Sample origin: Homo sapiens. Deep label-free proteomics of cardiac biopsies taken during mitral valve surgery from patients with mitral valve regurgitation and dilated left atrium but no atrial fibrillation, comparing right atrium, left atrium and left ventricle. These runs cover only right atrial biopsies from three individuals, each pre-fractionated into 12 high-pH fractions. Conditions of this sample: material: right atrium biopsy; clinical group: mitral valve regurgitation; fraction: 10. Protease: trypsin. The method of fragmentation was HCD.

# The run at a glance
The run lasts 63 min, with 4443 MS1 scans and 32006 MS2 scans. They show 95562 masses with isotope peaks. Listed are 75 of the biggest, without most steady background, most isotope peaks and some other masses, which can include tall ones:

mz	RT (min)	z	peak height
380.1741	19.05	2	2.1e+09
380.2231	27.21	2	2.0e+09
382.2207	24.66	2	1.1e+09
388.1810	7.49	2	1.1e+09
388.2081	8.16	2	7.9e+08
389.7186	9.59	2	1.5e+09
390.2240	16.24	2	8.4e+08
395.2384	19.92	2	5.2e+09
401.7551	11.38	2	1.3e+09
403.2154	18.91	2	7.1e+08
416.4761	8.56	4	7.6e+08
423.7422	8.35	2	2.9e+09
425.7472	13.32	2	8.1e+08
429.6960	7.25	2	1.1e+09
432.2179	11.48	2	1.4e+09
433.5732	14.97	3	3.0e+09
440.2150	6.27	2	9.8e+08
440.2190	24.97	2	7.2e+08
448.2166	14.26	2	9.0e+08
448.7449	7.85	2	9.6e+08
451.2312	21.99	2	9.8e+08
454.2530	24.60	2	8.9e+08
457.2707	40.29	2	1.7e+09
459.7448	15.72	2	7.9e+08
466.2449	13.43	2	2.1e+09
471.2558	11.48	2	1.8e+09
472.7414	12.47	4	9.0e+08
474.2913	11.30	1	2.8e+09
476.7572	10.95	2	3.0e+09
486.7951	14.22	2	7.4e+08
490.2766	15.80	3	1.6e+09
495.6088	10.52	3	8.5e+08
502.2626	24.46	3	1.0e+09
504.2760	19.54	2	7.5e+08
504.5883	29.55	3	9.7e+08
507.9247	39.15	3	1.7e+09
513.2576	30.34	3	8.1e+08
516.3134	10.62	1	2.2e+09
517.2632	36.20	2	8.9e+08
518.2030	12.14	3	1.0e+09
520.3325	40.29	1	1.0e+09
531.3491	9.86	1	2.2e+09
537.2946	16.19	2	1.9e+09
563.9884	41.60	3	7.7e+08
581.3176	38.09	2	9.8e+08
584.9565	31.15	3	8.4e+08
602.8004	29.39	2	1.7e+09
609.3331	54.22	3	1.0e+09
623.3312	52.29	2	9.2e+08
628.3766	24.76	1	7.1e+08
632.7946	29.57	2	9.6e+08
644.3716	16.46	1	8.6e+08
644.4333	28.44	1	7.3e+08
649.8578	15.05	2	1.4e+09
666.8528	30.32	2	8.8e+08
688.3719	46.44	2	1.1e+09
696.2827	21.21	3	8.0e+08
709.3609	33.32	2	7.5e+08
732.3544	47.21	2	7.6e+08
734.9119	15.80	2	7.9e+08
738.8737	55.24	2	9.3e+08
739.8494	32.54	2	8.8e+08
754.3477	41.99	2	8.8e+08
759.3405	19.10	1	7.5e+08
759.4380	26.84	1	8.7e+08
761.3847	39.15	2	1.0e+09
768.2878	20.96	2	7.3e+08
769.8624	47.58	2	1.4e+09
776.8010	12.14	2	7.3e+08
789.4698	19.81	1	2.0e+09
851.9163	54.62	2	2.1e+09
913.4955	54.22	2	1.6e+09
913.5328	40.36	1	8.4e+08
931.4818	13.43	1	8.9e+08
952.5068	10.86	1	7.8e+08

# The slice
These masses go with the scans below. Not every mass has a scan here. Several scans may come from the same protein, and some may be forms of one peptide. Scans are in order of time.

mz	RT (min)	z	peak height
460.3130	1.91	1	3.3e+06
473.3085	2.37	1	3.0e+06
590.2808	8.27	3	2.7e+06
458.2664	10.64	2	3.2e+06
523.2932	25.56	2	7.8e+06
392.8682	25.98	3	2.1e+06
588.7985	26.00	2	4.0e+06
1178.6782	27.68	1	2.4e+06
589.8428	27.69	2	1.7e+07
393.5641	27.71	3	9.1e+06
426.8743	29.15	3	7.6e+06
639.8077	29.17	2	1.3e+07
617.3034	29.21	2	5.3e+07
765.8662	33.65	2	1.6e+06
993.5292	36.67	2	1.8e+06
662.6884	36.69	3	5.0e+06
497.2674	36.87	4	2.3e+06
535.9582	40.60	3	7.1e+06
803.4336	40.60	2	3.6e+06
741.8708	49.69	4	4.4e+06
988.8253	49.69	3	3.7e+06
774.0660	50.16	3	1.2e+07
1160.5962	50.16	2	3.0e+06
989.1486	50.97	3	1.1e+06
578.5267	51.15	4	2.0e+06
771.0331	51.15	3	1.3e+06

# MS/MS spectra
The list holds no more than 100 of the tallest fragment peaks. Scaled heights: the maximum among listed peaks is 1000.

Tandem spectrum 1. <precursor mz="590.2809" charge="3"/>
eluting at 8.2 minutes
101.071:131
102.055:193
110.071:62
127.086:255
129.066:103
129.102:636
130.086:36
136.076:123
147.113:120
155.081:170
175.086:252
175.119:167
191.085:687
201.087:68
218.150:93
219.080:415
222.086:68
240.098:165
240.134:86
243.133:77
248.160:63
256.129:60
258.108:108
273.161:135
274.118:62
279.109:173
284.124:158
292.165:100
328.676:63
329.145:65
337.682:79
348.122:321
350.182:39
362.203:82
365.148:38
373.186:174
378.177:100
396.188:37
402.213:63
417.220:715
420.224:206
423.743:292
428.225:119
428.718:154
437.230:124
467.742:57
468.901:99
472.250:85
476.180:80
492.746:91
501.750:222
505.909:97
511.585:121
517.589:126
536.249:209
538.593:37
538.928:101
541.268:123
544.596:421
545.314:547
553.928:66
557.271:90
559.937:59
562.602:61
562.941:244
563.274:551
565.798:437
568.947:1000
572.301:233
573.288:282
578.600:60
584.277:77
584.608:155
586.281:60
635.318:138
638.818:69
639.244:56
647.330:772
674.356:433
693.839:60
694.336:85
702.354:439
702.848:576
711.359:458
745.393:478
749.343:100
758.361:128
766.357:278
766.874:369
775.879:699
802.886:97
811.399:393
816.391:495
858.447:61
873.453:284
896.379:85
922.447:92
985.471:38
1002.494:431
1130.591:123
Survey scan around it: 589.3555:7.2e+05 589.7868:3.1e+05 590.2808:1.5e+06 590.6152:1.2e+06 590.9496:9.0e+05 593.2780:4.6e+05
Assigned peaks: y1 175.12, y4 417.22, y5 545.31, y5^2+ 273.16, y6 674.36, y6^2+ 337.68, y7 745.39, y8 873.45, y8^2+ 437.23, y9 1002.49, y9^2+ 501.75, y10 1130.59, y10^2+ 565.80, y11^2+ 647.33, y12^2+ 711.36, y13^2+ 775.88, y13^3+ 517.59, y14^2+ 811.40, y14^3+ 541.27, b2 219.08, b3 348.12, b4 476.18, b5 639.24, b7 896.38, y6-H2O^2+ 328.68, y8-H2O^2+ 428.23, y8-NH3^2+ 428.72, y9-NH3 985.47, y9-H2O^2+ 492.75, y11-NH3^2+ 638.82, y12-H2O^2+ 702.35, y12-NH3^2+ 702.85, y13-H2O^2+ 766.87, y14-NH3^2+ 802.89, b2-CH4SO 155.08, b3-CH4SO 284.12, a2 191.09, parent-CH4SO^3+ 568.95, parent-H2O^3+ 584.28, parent-NH3^3+ 584.61, int AE 201.09, int EQ-H2O 240.10, int EQ 258.11, int YK 292.17, int AEQ 329.15, int QYK 420.22, imm. Q 101.07, imm. E 102.06, imm. Y 136.08
Ranked matches: {"M[Oxidation]AEQYKEQAEKGNAR": "confident"}
Protein: Myosin-11 (MYH11, P35749)

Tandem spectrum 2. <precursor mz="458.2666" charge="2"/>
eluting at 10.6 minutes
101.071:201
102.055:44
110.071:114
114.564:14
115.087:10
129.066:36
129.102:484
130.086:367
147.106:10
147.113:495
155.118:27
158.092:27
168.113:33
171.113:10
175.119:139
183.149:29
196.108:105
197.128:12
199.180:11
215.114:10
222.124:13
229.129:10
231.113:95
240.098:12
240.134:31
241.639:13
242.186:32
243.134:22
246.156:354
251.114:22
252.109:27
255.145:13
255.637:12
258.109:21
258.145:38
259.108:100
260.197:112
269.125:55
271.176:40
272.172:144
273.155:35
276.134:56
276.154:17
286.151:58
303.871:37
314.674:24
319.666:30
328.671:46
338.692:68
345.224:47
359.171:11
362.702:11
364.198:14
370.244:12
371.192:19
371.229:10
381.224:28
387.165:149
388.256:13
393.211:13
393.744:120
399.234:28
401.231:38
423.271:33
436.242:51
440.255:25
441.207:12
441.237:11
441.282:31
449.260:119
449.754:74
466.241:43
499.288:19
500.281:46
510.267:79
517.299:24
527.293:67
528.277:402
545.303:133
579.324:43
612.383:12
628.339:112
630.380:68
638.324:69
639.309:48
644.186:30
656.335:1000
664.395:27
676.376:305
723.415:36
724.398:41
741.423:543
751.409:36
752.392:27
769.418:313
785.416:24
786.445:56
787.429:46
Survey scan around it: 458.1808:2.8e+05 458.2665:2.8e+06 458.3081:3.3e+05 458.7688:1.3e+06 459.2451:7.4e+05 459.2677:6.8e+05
Assigned peaks: y1 147.11, y2 260.20, y3 388.26, y4 517.30, y5 630.38, y6^2+ 393.74, b2 286.15, b3 399.23, b4 528.28, b5 656.34, b5^2+ 328.67, b6 769.42, y1-H2O 129.10, y1-NH3 130.09, y2-H2O 242.19, y3-H2O 370.24, y3-NH3 371.23, y4-H2O 499.29, b2-NH3 269.13, b3-H2O 381.22, b4-H2O 510.27, b4-H2O^2+ 255.64, b5-H2O 638.32, b5-NH3 639.31, b5-H2O^2+ 319.67, b6-H2O 751.41, b6-NH3 752.39, a1 102.06, a4 500.28, a5 628.34, a6 741.42, parent-H2O^2+ 449.26, parent-NH3^2+ 449.75, int EQ-H2O 240.10, int LE 243.13, int EQ 258.11, int LEQ 371.19, int RLEQ 527.29, imm. Q 101.07
Ranked matches: {"ERLEQIK": "confident"}
Protein: Eukaryotic translation initiation factor 3 subunit A (EIF3A, Q14152)

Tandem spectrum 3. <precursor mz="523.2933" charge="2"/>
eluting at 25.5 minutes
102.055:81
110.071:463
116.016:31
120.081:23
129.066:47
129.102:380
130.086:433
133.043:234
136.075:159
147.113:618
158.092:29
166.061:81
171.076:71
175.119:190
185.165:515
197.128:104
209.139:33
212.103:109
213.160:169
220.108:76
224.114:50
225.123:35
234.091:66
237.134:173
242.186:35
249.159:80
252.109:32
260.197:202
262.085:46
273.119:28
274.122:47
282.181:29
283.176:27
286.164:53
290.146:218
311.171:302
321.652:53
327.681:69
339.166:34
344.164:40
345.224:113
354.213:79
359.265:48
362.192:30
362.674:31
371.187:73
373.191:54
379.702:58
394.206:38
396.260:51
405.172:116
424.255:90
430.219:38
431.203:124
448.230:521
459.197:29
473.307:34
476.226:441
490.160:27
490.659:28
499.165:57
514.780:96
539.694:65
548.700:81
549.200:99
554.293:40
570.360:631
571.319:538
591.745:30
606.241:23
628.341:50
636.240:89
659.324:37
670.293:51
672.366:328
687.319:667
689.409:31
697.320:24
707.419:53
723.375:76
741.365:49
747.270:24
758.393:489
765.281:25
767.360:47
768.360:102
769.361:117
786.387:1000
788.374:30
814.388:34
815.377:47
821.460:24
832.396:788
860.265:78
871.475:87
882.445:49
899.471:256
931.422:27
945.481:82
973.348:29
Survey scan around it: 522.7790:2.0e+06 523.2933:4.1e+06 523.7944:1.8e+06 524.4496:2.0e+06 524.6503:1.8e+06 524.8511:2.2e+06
Assigned peaks: y1 147.11, y2 260.20, y3 359.27, y4 473.31, y5 570.36, y6 707.42, y6^2+ 354.21, y7 821.46, b2 225.12, b3 339.17, b4 476.23, b6 687.32, b6^2+ 344.16, b7 786.39, b8 899.47, y1-H2O 129.10, y1-NH3 130.09, y2-H2O 242.19, b4-NH3 459.20, b6-NH3 670.29, b7-NH3 769.36, b8-NH3 882.45, a2 197.13, a3 311.17, a4 448.23, a6 659.32, a7 758.39, a8 871.48, parent-NH3^2+ 514.78, int PN 212.10, int NH-CO 224.11, int NH 252.11, int PNVI 424.26, imm. H 110.07
Ranked matches: {"[Gln->pyro-Glu]-QLNHPNVIK": "confident"}
Protein: Serine/threonine-protein kinase Nek7 (NEK7, Q8TDX7)
Probable second peptide in the scan: VLC[Carbamidomethyl]TPEGIR, charge 2, m/z 522.78; its peaks: y1 175.12, b2 213.16, y3 345.22, b3 373.19, y5 571.32, y6 672.37, y7 832.40, y8 945.48

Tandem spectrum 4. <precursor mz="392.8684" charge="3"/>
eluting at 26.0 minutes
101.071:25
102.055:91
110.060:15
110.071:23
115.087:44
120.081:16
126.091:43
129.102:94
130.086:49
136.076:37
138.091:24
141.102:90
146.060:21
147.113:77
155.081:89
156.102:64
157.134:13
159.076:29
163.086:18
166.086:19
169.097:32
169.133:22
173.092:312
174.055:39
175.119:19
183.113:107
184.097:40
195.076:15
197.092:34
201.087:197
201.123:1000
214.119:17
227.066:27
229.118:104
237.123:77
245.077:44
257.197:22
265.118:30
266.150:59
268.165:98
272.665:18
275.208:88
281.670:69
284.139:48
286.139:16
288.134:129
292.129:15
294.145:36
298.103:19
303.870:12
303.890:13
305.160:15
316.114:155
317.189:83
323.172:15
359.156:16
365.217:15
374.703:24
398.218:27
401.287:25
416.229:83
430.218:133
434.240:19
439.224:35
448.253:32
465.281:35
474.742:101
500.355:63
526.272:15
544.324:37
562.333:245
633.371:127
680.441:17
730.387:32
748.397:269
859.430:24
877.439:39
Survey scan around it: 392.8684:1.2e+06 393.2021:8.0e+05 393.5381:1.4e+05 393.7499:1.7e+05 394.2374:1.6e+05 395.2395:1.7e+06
Assigned peaks: y1 147.11, y2 275.21, y3 465.28, y4 562.33, y4^2+ 281.67, y5 633.37, y5^2+ 317.19, y6 748.40, y6^2+ 374.70, y7 877.44, y7^2+ 439.22, y8^2+ 474.74, b2 229.12, y1-H2O 129.10, y1-NH3 130.09, y2-H2O 257.20, y3-NH3 448.25, y4-H2O 544.32, y6-H2O 730.39, y7-H2O 859.43, y7-H2O^2+ 430.22, a2 201.12, int AP-CO 141.10, int AP 169.10, int AE-CO 173.09, int AE 201.09, int ED-H2O 227.07, int ED 245.08, int PW[Trp->Kynurenin] 288.13, int AED-H2O 298.10, int AED 316.11, int PW[Trp->Kynurenin]K 416.23, imm. E 102.06
Ranked matches: {"DLAEDAPW[Trp->Kynurenin]KK": "fairly confident"}
Protein: Filamin-A (FLNA, P21333) (or a close relative)

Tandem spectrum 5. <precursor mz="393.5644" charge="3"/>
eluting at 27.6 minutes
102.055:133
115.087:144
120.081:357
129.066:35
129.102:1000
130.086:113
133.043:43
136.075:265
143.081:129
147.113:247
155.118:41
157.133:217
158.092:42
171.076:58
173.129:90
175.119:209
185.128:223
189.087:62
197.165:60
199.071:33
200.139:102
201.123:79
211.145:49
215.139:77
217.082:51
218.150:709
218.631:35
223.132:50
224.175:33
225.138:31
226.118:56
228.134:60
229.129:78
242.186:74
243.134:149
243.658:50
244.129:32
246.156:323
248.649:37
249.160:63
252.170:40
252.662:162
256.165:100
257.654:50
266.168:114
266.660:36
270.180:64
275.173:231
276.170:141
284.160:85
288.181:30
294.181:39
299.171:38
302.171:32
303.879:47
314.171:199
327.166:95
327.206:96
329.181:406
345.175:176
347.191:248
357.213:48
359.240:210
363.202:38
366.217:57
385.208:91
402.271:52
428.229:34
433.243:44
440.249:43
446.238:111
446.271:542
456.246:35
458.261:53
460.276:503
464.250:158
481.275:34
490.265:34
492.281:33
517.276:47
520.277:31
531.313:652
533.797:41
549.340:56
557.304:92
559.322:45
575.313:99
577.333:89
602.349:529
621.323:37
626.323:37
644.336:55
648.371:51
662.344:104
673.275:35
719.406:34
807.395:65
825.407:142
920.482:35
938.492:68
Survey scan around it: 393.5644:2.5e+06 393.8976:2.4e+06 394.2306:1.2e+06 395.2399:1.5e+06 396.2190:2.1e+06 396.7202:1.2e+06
Assigned peaks: y1 147.11, y2 218.15, y3 347.19, y4 460.28, y5 531.31, y6 602.35, b2 276.17, b3 363.20, b4 464.25, b5 577.33, b6 648.37, b7 719.41, b9^2+ 481.28, y1-H2O 129.10, y1-NH3 130.09, y2-H2O 200.14, y2-NH3 201.12, y3-H2O 329.18, b4-H2O 446.24, b5-H2O 559.32, a5 549.34, int IAA 256.17, int STI-H2O 284.16, int STI 302.17, int ALE 314.17, int TIAA 357.21, int AALE 385.21, imm. E 102.06, imm. F 120.08
Ranked matches: {"FKSTIAALEAK": "confident"}
Protein: Myosin-11 (MYH11, P35749)

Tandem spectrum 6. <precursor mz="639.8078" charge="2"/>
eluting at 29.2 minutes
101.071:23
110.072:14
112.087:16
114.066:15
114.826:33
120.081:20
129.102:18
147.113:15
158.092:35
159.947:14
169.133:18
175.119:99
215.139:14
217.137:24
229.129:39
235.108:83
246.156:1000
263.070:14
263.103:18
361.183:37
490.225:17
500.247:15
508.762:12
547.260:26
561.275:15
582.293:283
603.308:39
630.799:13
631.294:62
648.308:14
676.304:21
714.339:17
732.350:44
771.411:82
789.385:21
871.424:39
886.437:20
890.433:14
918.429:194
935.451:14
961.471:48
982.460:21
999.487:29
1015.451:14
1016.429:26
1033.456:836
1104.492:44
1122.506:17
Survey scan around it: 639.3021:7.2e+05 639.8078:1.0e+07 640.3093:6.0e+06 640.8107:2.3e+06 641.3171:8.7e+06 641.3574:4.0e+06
Assigned peaks: y1 175.12, y2 246.16, y3 361.18, y4 490.23, y5 603.31, y6 732.35, y8^2+ 508.76, y9^2+ 582.29, b2 263.10, b4 547.26, b5 676.30, b6 789.39, b7 918.43, b8 1033.46, b9 1104.49, y1-NH3 158.09, y2-NH3 229.13, y6-H2O 714.34, y7-NH3 871.42, y8-NH3 999.49, y8-NH3^2+ 500.25, b8-H2O 1015.45, b8-NH3 1016.43, a2 235.11, a5 648.31, a7 890.43, parent-H2O^2+ 630.80, parent-NH3^2+ 631.29, int FQRE 561.28, imm. Q 101.07, imm. R-NH3 112.09, imm. F 120.08
Ranked matches: {"DFQRELEDAR": "confident"}
Protein: Myosin-11 (MYH11, P35749)

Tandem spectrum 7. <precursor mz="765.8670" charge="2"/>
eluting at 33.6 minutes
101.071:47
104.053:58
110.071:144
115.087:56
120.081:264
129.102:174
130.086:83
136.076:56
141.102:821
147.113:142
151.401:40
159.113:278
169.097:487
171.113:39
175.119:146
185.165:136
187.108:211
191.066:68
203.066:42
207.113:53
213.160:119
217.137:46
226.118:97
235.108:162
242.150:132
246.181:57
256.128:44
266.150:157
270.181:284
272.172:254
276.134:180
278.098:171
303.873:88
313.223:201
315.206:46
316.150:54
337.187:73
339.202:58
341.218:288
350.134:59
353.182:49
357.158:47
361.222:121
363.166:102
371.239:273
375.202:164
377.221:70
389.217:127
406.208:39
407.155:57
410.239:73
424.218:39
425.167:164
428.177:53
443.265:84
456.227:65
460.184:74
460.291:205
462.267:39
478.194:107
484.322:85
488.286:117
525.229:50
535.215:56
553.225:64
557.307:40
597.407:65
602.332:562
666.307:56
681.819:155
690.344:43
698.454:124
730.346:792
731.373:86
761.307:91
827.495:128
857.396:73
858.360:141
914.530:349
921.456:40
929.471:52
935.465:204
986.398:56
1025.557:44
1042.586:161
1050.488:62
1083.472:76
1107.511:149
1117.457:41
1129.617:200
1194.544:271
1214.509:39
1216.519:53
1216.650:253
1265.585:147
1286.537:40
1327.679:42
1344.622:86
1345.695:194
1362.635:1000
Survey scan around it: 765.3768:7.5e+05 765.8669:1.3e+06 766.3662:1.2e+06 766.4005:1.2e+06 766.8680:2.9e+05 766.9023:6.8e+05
Assigned peaks: y1 147.11, y2 246.18, y3 377.22, y5 602.33, y6 731.37, y8 935.47, y9 1050.49, y10 1107.51, y11 1194.54, y12 1265.59, y13 1362.64, y13^2+ 681.82, y14^2+ 730.35, b2 169.10, b3 266.15, b4 337.19, b5 424.22, y1-H2O 129.10, y1-NH3 130.09, y13-H2O 1344.62, b5-H2O 406.21, a2 141.10, int PQ 226.12, int PAS 256.13, int PPAS 353.18, int PQM 357.16, int PASGD 428.18, int PQMV 456.23, int PPASGD 525.23, imm. Q 101.07, imm. M 104.05, imm. F 120.08
Ranked matches: {"APPASGDGFEPQMVK": "confident"}
Protein: Trafficking protein particle complex subunit 12 (TRAPPC12, Q8WVT3)
Probable second peptide in the scan: SVESSQSETLIVPR, charge 2, m/z 766.40; its peaks: y1 175.12, b2 187.11, y2 272.17, b3 316.15, y3 371.24, y4 484.32, y5 597.41, y6 698.45, y7 827.50, y8 914.53, y9 1042.59, y10 1129.62, y11 1216.65, y12 1345.70

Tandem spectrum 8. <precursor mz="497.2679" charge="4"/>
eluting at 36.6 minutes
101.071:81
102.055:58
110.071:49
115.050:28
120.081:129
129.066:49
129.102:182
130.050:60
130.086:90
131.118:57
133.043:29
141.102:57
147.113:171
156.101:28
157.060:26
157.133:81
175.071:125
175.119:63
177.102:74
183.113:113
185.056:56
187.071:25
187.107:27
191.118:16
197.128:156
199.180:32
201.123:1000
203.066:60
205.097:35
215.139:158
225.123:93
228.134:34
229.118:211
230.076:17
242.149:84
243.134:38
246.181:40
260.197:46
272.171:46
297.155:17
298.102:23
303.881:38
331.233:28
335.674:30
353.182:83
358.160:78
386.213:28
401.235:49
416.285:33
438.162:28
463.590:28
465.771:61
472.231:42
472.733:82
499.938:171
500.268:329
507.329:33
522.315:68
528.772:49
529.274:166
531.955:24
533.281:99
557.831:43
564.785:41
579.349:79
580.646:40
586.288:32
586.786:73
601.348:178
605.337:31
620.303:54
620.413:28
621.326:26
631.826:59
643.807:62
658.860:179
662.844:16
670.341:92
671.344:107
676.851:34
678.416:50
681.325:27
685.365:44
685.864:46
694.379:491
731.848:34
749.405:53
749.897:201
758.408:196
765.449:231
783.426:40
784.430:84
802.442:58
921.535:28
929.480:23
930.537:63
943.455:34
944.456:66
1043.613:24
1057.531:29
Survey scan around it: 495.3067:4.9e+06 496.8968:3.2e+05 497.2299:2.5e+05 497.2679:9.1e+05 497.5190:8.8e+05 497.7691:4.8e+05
Assigned peaks: y1 147.11, y2 260.20, y3 331.23, y7 802.44, y8 930.54, y8^2+ 465.77, y9 1043.61, y9^2+ 522.32, y10^2+ 557.83, y11^2+ 601.35, y11^3+ 401.24, y12^2+ 658.86, y13^2+ 694.38, y14^2+ 758.41, b2 229.12, b3 358.16, b6 670.34, b12^2+ 621.33, y1-H2O 129.10, y1-NH3 130.09, y7-H2O 784.43, y13-NH3^2+ 685.86, y14-H2O^2+ 749.41, y14-NH3^2+ 749.90, a2 201.12, int DS-CO 175.07, int DS-H2O 185.06, int AD 187.07, int DS 203.07, int LE-CO 215.14, int LE-H2O 225.12, int LQ 242.15, int LE 243.13, imm. Q 101.07, imm. E 102.06
Ranked matches: {"DLELQADSAIKGREEAIK": "confident"}
Protein: Myosin-11 (MYH11, P35749)

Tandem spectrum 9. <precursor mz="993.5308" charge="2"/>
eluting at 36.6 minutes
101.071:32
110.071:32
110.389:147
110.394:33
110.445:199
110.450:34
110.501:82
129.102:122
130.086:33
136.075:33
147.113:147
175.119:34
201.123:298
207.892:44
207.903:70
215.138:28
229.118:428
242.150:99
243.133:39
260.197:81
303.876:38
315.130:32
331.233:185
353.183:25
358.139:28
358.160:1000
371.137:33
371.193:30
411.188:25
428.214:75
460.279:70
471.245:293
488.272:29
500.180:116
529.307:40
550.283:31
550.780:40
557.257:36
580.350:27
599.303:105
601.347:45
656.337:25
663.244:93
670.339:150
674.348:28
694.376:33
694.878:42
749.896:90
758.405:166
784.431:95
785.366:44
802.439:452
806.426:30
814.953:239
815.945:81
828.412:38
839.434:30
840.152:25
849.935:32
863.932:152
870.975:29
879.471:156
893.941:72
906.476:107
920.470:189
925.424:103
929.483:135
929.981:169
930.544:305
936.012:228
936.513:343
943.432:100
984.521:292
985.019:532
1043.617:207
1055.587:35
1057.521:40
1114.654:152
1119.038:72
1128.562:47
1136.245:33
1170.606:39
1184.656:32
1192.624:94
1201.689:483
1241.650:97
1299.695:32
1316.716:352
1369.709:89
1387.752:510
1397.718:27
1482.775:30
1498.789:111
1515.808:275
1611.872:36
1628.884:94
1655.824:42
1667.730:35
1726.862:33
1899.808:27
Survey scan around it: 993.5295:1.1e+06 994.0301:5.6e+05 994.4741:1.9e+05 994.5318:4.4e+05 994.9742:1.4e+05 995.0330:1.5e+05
Same neutral mass as scan 8, in a different charge state and at about the same time. Recurring here: that scan's y2, y3, y7, y8, y9, y11^2+, y13^2+ and y14^2+.
Assigned peaks: y1 147.11, y2 260.20, y3 331.23, y4 460.28, y7 802.44, y8 930.54, y9 1043.62, y10 1114.65, y11 1201.69, y11^2+ 601.35, y12 1316.72, y13 1387.75, y13^2+ 694.38, y14 1515.81, y14^2+ 758.41, y15 1628.88, y15^2+ 814.95, y16^2+ 879.47, y17^2+ 936.01, b2 229.12, b3 358.16, b4 471.25, b5 599.30, b6 670.34, b7 785.37, b9 943.43, b15 1655.82, b15^2+ 828.41, b16 1726.86, b16^2+ 863.93, b17^2+ 920.47, y1-H2O 129.10, y1-NH3 130.09, y7-H2O 784.43, y11-NH3 1184.66, y12-NH3 1299.70, y14-NH3 1498.79, y14-NH3^2+ 749.90, y15-NH3 1611.87, b9-H2O 925.42, a2 201.12, parent-H2O^2+ 984.52, parent-NH3^2+ 985.02, int LE-CO 215.14, int LQ 242.15, int LE 243.13, int QAD 315.13, int ELQ-H2O 353.18, int ELQ 371.19, int LQAD 428.21, imm. Q 101.07, y13^2+ M+1 694.88, y17^2+ M+1 936.51
Ranked matches: {"DLELQADSAIKGREEAIK": "confident"}
Protein: Myosin-11 (MYH11, P35749)

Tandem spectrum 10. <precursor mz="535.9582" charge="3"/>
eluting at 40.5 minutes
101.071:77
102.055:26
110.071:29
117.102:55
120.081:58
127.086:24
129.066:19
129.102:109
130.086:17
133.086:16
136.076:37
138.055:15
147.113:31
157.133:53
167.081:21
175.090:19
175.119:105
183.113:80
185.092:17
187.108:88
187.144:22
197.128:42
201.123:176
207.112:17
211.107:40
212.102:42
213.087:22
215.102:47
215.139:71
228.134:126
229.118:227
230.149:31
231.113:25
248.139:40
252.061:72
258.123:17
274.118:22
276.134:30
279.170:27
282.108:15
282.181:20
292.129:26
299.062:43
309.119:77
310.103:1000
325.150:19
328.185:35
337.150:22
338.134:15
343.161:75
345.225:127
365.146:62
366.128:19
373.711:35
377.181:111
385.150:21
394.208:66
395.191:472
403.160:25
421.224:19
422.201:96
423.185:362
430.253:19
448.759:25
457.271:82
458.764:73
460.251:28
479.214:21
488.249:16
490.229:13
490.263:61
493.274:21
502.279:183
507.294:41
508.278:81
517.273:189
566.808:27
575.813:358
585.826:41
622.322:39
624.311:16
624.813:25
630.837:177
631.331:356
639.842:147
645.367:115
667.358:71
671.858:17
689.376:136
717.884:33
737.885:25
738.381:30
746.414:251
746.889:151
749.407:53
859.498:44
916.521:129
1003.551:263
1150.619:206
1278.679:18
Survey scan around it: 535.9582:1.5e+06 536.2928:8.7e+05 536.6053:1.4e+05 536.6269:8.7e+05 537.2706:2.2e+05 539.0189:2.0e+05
Assigned peaks: y1 175.12, y3 345.23, y4 460.25, y5 517.27, y6 645.37, y7 746.41, y7^2+ 373.71, y8 859.50, y8^2+ 430.25, y9 916.52, y9^2+ 458.76, y10 1003.55, y10^2+ 502.28, y11 1150.62, y11^2+ 575.81, y12 1278.68, y12^2+ 639.84, y13^2+ 689.38, y14^2+ 746.89, b2 229.12, b3 328.19, y10-H2O^2+ 493.27, y11-H2O^2+ 566.81, y12-H2O^2+ 630.84, y14-H2O^2+ 737.89, y14-NH3^2+ 738.38, b2-H2O 211.11, b12-H2O^2+ 622.32, a2 201.12, int DV-CO 187.11, int LT-CO 187.14, int LT-H2O 197.13, int DV 215.10, int LT 215.14, int VQ 228.13, int TK 230.15, int QF-CO 248.14, int FSG-H2O 274.12, int QF 276.13, int FSG 292.13, int DVQ 343.16, int DVQF 490.23, imm. Q 101.07, imm. F 120.08
Ranked matches: {"LDVQFSGLTKGDAVR": "confident"}
Protein: Filamin-A (FLNA, P21333)

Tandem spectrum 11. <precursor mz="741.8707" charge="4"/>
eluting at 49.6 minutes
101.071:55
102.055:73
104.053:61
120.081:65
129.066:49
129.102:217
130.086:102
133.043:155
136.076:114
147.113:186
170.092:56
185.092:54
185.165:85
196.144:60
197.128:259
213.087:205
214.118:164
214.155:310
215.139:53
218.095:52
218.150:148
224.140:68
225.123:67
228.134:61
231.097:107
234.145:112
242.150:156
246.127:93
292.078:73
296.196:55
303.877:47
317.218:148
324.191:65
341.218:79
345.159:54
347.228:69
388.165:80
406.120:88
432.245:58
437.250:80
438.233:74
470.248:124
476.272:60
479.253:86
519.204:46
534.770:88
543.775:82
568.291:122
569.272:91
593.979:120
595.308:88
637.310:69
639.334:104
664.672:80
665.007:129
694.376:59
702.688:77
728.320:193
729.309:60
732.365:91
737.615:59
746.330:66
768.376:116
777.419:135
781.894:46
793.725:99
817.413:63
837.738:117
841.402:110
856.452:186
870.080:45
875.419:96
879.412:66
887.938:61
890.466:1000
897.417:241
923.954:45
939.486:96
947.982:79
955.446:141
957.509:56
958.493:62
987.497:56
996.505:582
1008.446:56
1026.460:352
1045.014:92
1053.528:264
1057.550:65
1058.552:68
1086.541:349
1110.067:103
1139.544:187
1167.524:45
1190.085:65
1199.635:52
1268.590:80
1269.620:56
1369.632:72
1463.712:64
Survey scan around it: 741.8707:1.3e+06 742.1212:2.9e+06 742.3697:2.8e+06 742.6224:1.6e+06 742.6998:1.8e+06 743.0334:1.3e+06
Assigned peaks: y1 147.11, y2 218.15, y3 317.22, y4 432.25, y5 595.31, y6 694.38, y8 958.49, y9 1057.55, y13^2+ 777.42, y15^2+ 890.47, y15^3+ 593.98, y16^2+ 947.98, y17^2+ 996.51, y17^3+ 664.67, y18^2+ 1053.53, y18^3+ 702.69, y19^2+ 1110.07, y20^2+ 1190.09, y20^3+ 793.73, y22^3+ 875.42, b2 242.15, b3 341.22, b6 746.33, y1-H2O 129.10, y1-NH3 130.09, y17-H2O^2+ 987.50, y18-NH3^2+ 1045.01, b2-H2O 224.14, b2-NH3 225.12, b3-NH3 324.19, b4-H2O 437.25, b4-NH3 438.23, b5-H2O 568.29, b5-NH3 569.27, b6-H2O 728.32, b6-NH3 729.31, b7-H2O 841.40, b8-H2O 955.45, b10-H2O 1167.52, b15-H2O^2+ 887.94, a1 101.07, a2 214.16, parent-NH3^4+ 737.62, int PD-CO 185.09, int PD 213.09, int VN 214.12, int IN 228.13, int MC[Carbamidomethyl] 292.08, int VNM 345.16, int C[Carbamidomethyl]IN 388.17, int NMC[Carbamidomethyl] 406.12, int NMC[Carbamidomethyl]I 519.20, imm. E 102.06, imm. M 104.05, imm. C(cam) 133.04, imm. Y 136.08, y17^3+ M+1 665.01, y9 M+1 1058.55
Ranked matches: {"QLVNMC[Carbamidomethyl]INPDPEKRPDVTYVYDVAK": "confident"}
Protein: Serine/threonine-protein kinase Nek7 (NEK7, Q8TDX7)
Probable second peptide in the scan: QREVTEITEIEEEYEISK, charge 3, m/z 742.37; its peaks: y2 234.15, y3 347.23, y4 476.27, y5 639.33, y6 768.38, b7 856.45, y7 897.42, y8 1026.46, b9 1086.54, y9 1139.54, y10 1268.59, y11 1369.63

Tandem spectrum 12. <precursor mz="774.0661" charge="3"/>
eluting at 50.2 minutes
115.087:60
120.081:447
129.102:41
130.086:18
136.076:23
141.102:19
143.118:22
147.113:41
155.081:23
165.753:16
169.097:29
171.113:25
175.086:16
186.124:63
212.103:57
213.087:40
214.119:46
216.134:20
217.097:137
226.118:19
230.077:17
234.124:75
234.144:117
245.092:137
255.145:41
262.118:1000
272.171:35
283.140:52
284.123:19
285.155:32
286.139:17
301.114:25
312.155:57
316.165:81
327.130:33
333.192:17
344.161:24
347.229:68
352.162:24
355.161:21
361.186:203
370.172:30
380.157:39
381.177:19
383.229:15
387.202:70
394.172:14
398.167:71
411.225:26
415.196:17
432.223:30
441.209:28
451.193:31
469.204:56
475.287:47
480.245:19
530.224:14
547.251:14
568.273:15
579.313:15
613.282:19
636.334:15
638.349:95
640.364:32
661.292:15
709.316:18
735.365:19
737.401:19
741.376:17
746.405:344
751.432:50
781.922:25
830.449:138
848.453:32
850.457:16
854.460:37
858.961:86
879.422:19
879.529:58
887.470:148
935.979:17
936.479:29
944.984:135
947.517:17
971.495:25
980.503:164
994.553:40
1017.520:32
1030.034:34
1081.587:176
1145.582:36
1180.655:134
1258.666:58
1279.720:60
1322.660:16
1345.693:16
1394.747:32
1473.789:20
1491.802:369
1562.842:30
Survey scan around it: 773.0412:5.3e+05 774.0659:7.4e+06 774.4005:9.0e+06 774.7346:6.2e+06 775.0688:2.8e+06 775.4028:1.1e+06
Assigned peaks: y1 147.11, y2 234.14, y3 347.23, y4 475.29, y5 638.35, y6 751.43, y7 879.53, y8 994.55, y9 1081.59, y10 1180.66, y11 1279.72, y11^2+ 640.36, y12 1394.75, y13 1491.80, y13^2+ 746.41, y14 1562.84, y14^2+ 781.92, y15^2+ 830.45, y16^2+ 858.96, y17^2+ 887.47, y18^2+ 944.98, y19^2+ 980.50, y20^2+ 1030.03, b2 262.12, b3 361.19, b4 432.22, b5 547.25, b7 661.29, y1-H2O 129.10, y1-NH3 130.09, y2-H2O 216.13, y13-H2O 1473.79, y13-H2O^2+ 737.40, y18-H2O^2+ 935.98, y18-NH3^2+ 936.48, y19-H2O^2+ 971.50, b2-NH3 245.09, b3-NH3 344.16, b4-NH3 415.20, b5-NH3 530.22, a2 234.12, a3 333.19, int PA-CO 141.10, int VA-CO 143.12, int GP 155.08, int PA 169.10, int VA 171.11, int NV-CO 186.12, int GGP 212.10, int PD 213.09, int NV 214.12, int GPA 226.12, int N[Deamidated]GG 230.08, int GGPA 283.14, int APD 284.12, int NVA 285.16, int VAN[Deamidated] 286.14, int AN[Deamidated]GG 301.11, int PDV 312.16, int N[Deamidated]GGP 327.13, int PAPD 381.18, int PDVV 411.23, int PAPDV 480.25, int PAPDVV 579.31, int PDVVSD 613.28, imm. F 120.08, imm. Y 136.08
Ranked matches: {"FNVAN[Deamidated]GGPAPDVVSDKIYQISK": "confident"}
Protein: Phosphoglucomutase-like protein 5 (PGM5, Q15124)

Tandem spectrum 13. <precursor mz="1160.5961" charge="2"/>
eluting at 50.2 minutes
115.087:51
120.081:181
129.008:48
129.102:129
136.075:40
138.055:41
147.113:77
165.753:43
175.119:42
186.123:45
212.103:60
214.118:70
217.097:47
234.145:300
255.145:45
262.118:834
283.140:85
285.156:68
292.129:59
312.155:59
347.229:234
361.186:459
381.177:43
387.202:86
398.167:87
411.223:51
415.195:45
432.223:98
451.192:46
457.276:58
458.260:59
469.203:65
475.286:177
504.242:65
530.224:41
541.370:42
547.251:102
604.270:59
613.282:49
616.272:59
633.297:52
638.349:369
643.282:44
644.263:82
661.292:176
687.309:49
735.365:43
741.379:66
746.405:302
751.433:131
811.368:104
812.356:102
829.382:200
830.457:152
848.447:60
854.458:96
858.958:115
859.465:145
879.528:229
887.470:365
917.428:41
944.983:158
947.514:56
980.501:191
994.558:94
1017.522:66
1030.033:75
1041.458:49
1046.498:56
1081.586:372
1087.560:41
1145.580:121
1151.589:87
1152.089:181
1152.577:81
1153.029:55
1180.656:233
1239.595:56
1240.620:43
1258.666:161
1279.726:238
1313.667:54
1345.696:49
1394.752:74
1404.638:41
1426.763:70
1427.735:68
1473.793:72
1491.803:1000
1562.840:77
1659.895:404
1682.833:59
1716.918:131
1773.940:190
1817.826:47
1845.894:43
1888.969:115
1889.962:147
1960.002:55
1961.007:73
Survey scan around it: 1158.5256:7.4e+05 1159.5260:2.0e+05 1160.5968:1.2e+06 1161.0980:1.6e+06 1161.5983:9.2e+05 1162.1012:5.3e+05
The same neutral mass as scan 12, at another charge and at about the same time. Shared peaks include scan 12's y13^2+, y14, y15^2+, y16^2+, y17^2+, y18^2+, y19^2+ and y20^2+.
Assigned peaks: y1 147.11, y2 234.15, y3 347.23, y4 475.29, y5 638.35, y6 751.43, y7 879.53, y8 994.56, y9 1081.59, y10 1180.66, y11 1279.73, y12 1394.75, y13 1491.80, y13^2+ 746.41, y14 1562.84, y15 1659.90, y15^2+ 830.46, y16 1716.92, y16^2+ 858.96, y17 1773.94, y17^2+ 887.47, y18 1888.97, y18^2+ 944.98, y19 1960.00, y19^2+ 980.50, y20^2+ 1030.03, b2 262.12, b3 361.19, b4 432.22, b5 547.25, b6 604.27, b7 661.29, b9 829.38, b11 1041.46, b13 1239.60, b17 1682.83, b18 1845.89, y1-H2O 129.10, y4-H2O 457.28, y4-NH3 458.26, y13-H2O 1473.79, b4-NH3 415.20, b5-NH3 530.22, b7-H2O 643.28, b7-NH3 644.26, b9-H2O 811.37, b9-NH3 812.36, a7 633.30, parent-H2O^2+ 1151.59, parent-NH3^2+ 1152.09, int NV-CO 186.12, int GGP 212.10, int NV 214.12, int GGPA 283.14, int NVA 285.16, int YQ 292.13, int PDV 312.16, int PAPD 381.18, int PDVV 411.22, int PDVVSD 613.28, imm. F 120.08, imm. Y 136.08, y16^2+ M+1 859.47, y18 M+1 1889.96, y19 M+1 1961.01
Ranked matches: {"FNVAN[Deamidated]GGPAPDVVSDKIYQISK": "confident"}
Protein: Phosphoglucomutase-like protein 5 (PGM5, Q15124)

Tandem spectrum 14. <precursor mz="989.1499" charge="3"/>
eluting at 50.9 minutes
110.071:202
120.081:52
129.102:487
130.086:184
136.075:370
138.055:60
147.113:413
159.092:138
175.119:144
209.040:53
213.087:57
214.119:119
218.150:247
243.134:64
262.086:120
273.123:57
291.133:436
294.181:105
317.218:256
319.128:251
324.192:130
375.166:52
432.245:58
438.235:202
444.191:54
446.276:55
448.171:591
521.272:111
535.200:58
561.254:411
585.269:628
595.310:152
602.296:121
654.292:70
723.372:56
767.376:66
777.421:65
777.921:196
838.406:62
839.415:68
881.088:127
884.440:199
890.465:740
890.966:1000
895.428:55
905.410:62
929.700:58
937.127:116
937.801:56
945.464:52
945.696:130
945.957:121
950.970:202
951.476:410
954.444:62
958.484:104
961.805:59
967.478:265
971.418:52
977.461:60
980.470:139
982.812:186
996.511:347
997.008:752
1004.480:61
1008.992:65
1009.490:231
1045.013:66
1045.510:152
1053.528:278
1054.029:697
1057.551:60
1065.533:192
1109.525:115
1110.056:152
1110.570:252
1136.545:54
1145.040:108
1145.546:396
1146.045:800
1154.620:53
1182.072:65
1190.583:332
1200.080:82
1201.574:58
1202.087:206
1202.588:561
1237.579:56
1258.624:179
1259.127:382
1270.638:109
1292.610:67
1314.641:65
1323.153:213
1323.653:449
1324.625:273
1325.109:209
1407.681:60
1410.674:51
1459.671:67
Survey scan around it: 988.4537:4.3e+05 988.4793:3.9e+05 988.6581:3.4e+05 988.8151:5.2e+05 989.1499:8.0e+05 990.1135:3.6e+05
Against scan 11, the neutral mass is about 0.97 Da heavier. Shared peaks include scan 11's y3, y4, y5, y8, y9, y13^2+, y15^2+ and y17^2+. Moved by the same mass, divided by the ion's charge: that scan's y18^2+ to 1054.03, y19^2+ to 1110.57, y20^2+ to 1190.58.
Assigned peaks: y1 147.11, y2 218.15, y3 317.22, y4 432.25, y5 595.31, y8 958.48, y9 1057.55, y13^2+ 777.42, y15^2+ 890.47, y17^2+ 996.51, y18^2+ 1054.03, y19^2+ 1110.57, y20^2+ 1190.58, b17^2+ 1004.48, b19^2+ 1136.55, b22^2+ 1325.11, y1-H2O 129.10, y1-NH3 130.09, y7-H2O 839.42, y18-H2O^2+ 1045.01, y18-NH3^2+ 1045.51, y20-NH3^2+ 1182.07, y24-NH3^2+ 1410.67, b3-NH3 324.19, b4-NH3 438.24, b16-H2O^2+ 945.96, b21-H2O^2+ 1258.62, imm. Y 136.08, y15^2+ M+1 890.97, y17^2+ M+1 997.01, b21-H2O^2+ M+1 1259.13
Ranked matches: {"QLVNMC[Carbamidomethyl]IN[Deamidated]PDPEKRPDVTYVYDVAK": "tentative", "Q[Deamidated]LVNMC[Carbamidomethyl]INPDPEKRPDVTYVYDVAK": "doubtful"}
Protein: Serine/threonine-protein kinase Nek7 (NEK7, Q8TDX7)

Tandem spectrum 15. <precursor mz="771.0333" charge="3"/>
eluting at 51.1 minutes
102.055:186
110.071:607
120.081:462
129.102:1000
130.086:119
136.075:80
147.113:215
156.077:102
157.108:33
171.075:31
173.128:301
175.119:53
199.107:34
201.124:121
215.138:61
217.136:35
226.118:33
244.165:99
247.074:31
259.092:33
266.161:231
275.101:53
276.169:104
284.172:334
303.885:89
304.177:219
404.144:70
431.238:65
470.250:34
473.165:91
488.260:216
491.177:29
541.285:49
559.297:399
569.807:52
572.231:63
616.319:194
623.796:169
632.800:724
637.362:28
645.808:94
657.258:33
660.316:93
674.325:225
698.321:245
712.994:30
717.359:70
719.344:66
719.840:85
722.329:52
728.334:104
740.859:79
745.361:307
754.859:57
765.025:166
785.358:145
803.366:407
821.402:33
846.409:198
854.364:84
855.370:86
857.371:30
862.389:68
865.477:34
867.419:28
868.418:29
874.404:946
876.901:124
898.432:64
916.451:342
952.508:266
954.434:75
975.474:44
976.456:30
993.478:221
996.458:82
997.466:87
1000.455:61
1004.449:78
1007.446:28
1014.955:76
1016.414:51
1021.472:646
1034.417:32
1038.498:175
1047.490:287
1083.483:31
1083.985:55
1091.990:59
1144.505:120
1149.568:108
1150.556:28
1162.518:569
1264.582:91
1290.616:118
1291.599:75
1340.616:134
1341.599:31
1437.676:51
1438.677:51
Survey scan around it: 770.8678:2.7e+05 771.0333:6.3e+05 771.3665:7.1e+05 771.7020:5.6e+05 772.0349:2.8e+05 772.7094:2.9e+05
Assigned peaks: y1 147.11, y2 284.17, y3 431.24, y5 559.30, y6 674.33, y7 803.37, y8 916.45, y9 1047.49, y10 1162.52, y11 1290.62, y11^2+ 645.81, y12 1437.68, y12^2+ 719.34, y17^2+ 1004.45, b2 304.18, b4 488.26, b5 616.32, b6 745.36, b7 874.40, b8 1021.47, b9 1149.57, b10 1264.58, b10^2+ 632.80, b11^2+ 698.32, b12^2+ 754.86, b14^2+ 876.90, y1-H2O 129.10, y1-NH3 130.09, y2-H2O 266.16, y7-H2O 785.36, y8-H2O 898.43, y10-H2O 1144.51, b4-H2O 470.25, b6-NH3 728.33, b7-NH3 857.37, b10-H2O^2+ 623.80, a7 846.41, a8 993.48, parent-H2O^3+ 765.03, int DM 247.07, int EE 259.09, int FK 276.17, imm. E 102.06, imm. H 110.07, imm. F 120.08, y12^2+ M+1 719.84, y12 M+1 1438.68
Ranked matches: {"RFPSQEEFKDMIEDAGFHK": "confident"}
Protein: 2-methoxy-6-polyprenyl-1,4-benzoquinol methylase, mitochondrial (COQ5, Q5HYK3)

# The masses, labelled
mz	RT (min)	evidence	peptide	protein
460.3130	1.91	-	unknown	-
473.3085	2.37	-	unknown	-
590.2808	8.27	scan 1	M[Oxidation]AEQYKEQAEKGNAR	MYH11
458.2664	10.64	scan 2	ERLEQIK	EIF3A
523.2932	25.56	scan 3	[Gln->pyro-Glu]-QLNHPNVIK	NEK7
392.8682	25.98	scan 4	DLAEDAPW[Trp->Kynurenin]KK	FLNA (or a close relative)
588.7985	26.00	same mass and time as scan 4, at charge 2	DLAEDAPW[Trp->Kynurenin]KK	FLNA (or a close relative)
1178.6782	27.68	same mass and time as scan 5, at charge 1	FKSTIAALEAK	MYH11
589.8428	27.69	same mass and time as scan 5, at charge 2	FKSTIAALEAK	MYH11
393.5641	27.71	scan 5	FKSTIAALEAK	MYH11
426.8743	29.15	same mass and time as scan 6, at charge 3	DFQRELEDAR	MYH11
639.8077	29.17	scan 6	DFQRELEDAR	MYH11
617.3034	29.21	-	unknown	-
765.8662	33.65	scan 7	APPASGDGFEPQMVK	TRAPPC12
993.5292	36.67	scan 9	DLELQADSAIKGREEAIK	MYH11
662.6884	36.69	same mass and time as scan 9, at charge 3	DLELQADSAIKGREEAIK	MYH11
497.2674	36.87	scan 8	DLELQADSAIKGREEAIK	MYH11
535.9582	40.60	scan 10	LDVQFSGLTKGDAVR	FLNA
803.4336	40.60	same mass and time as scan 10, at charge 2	LDVQFSGLTKGDAVR	FLNA
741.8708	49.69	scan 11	QLVNMC[Carbamidomethyl]INPDPEKRPDVTYVYDVAK	NEK7
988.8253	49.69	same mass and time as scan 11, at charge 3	QLVNMC[Carbamidomethyl]INPDPEKRPDVTYVYDVAK	NEK7
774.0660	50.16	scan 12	FNVAN[Deamidated]GGPAPDVVSDKIYQISK	PGM5
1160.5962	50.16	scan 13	FNVAN[Deamidated]GGPAPDVVSDKIYQISK	PGM5
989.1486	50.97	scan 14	QLVNMC[Carbamidomethyl]IN[Deamidated]PDPEKRPDVTYVYDVAK (site uncertain)	NEK7
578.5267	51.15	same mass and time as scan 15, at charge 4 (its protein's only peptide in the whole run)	RFPSQEEFKDMIEDAGFHK	COQ5 (rests on one peptide)
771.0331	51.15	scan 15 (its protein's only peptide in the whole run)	RFPSQEEFKDMIEDAGFHK	COQ5 (rests on one peptide)

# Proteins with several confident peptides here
- Scans 1, 5, 6, 8 and 9: 4 peptides of Myosin-11 (MYH11, P35749). These scans cover residues 1628-1645, 1656-1665, 1812-1822 and 1864-1878 of its 1972 residues.
- Scans 3, 11 and 14: 2 peptides of Serine/threonine-protein kinase Nek7 (NEK7, Q8TDX7). These scans cover residues 88-96 and 269-293 of its 302 residues.
- Scans 4 and 10: 2 peptides of Filamin-A (FLNA, P21333). These scans cover residues 34-43 and 907-921 of its 2647 residues. 1 of the peptides could also come from a close relative.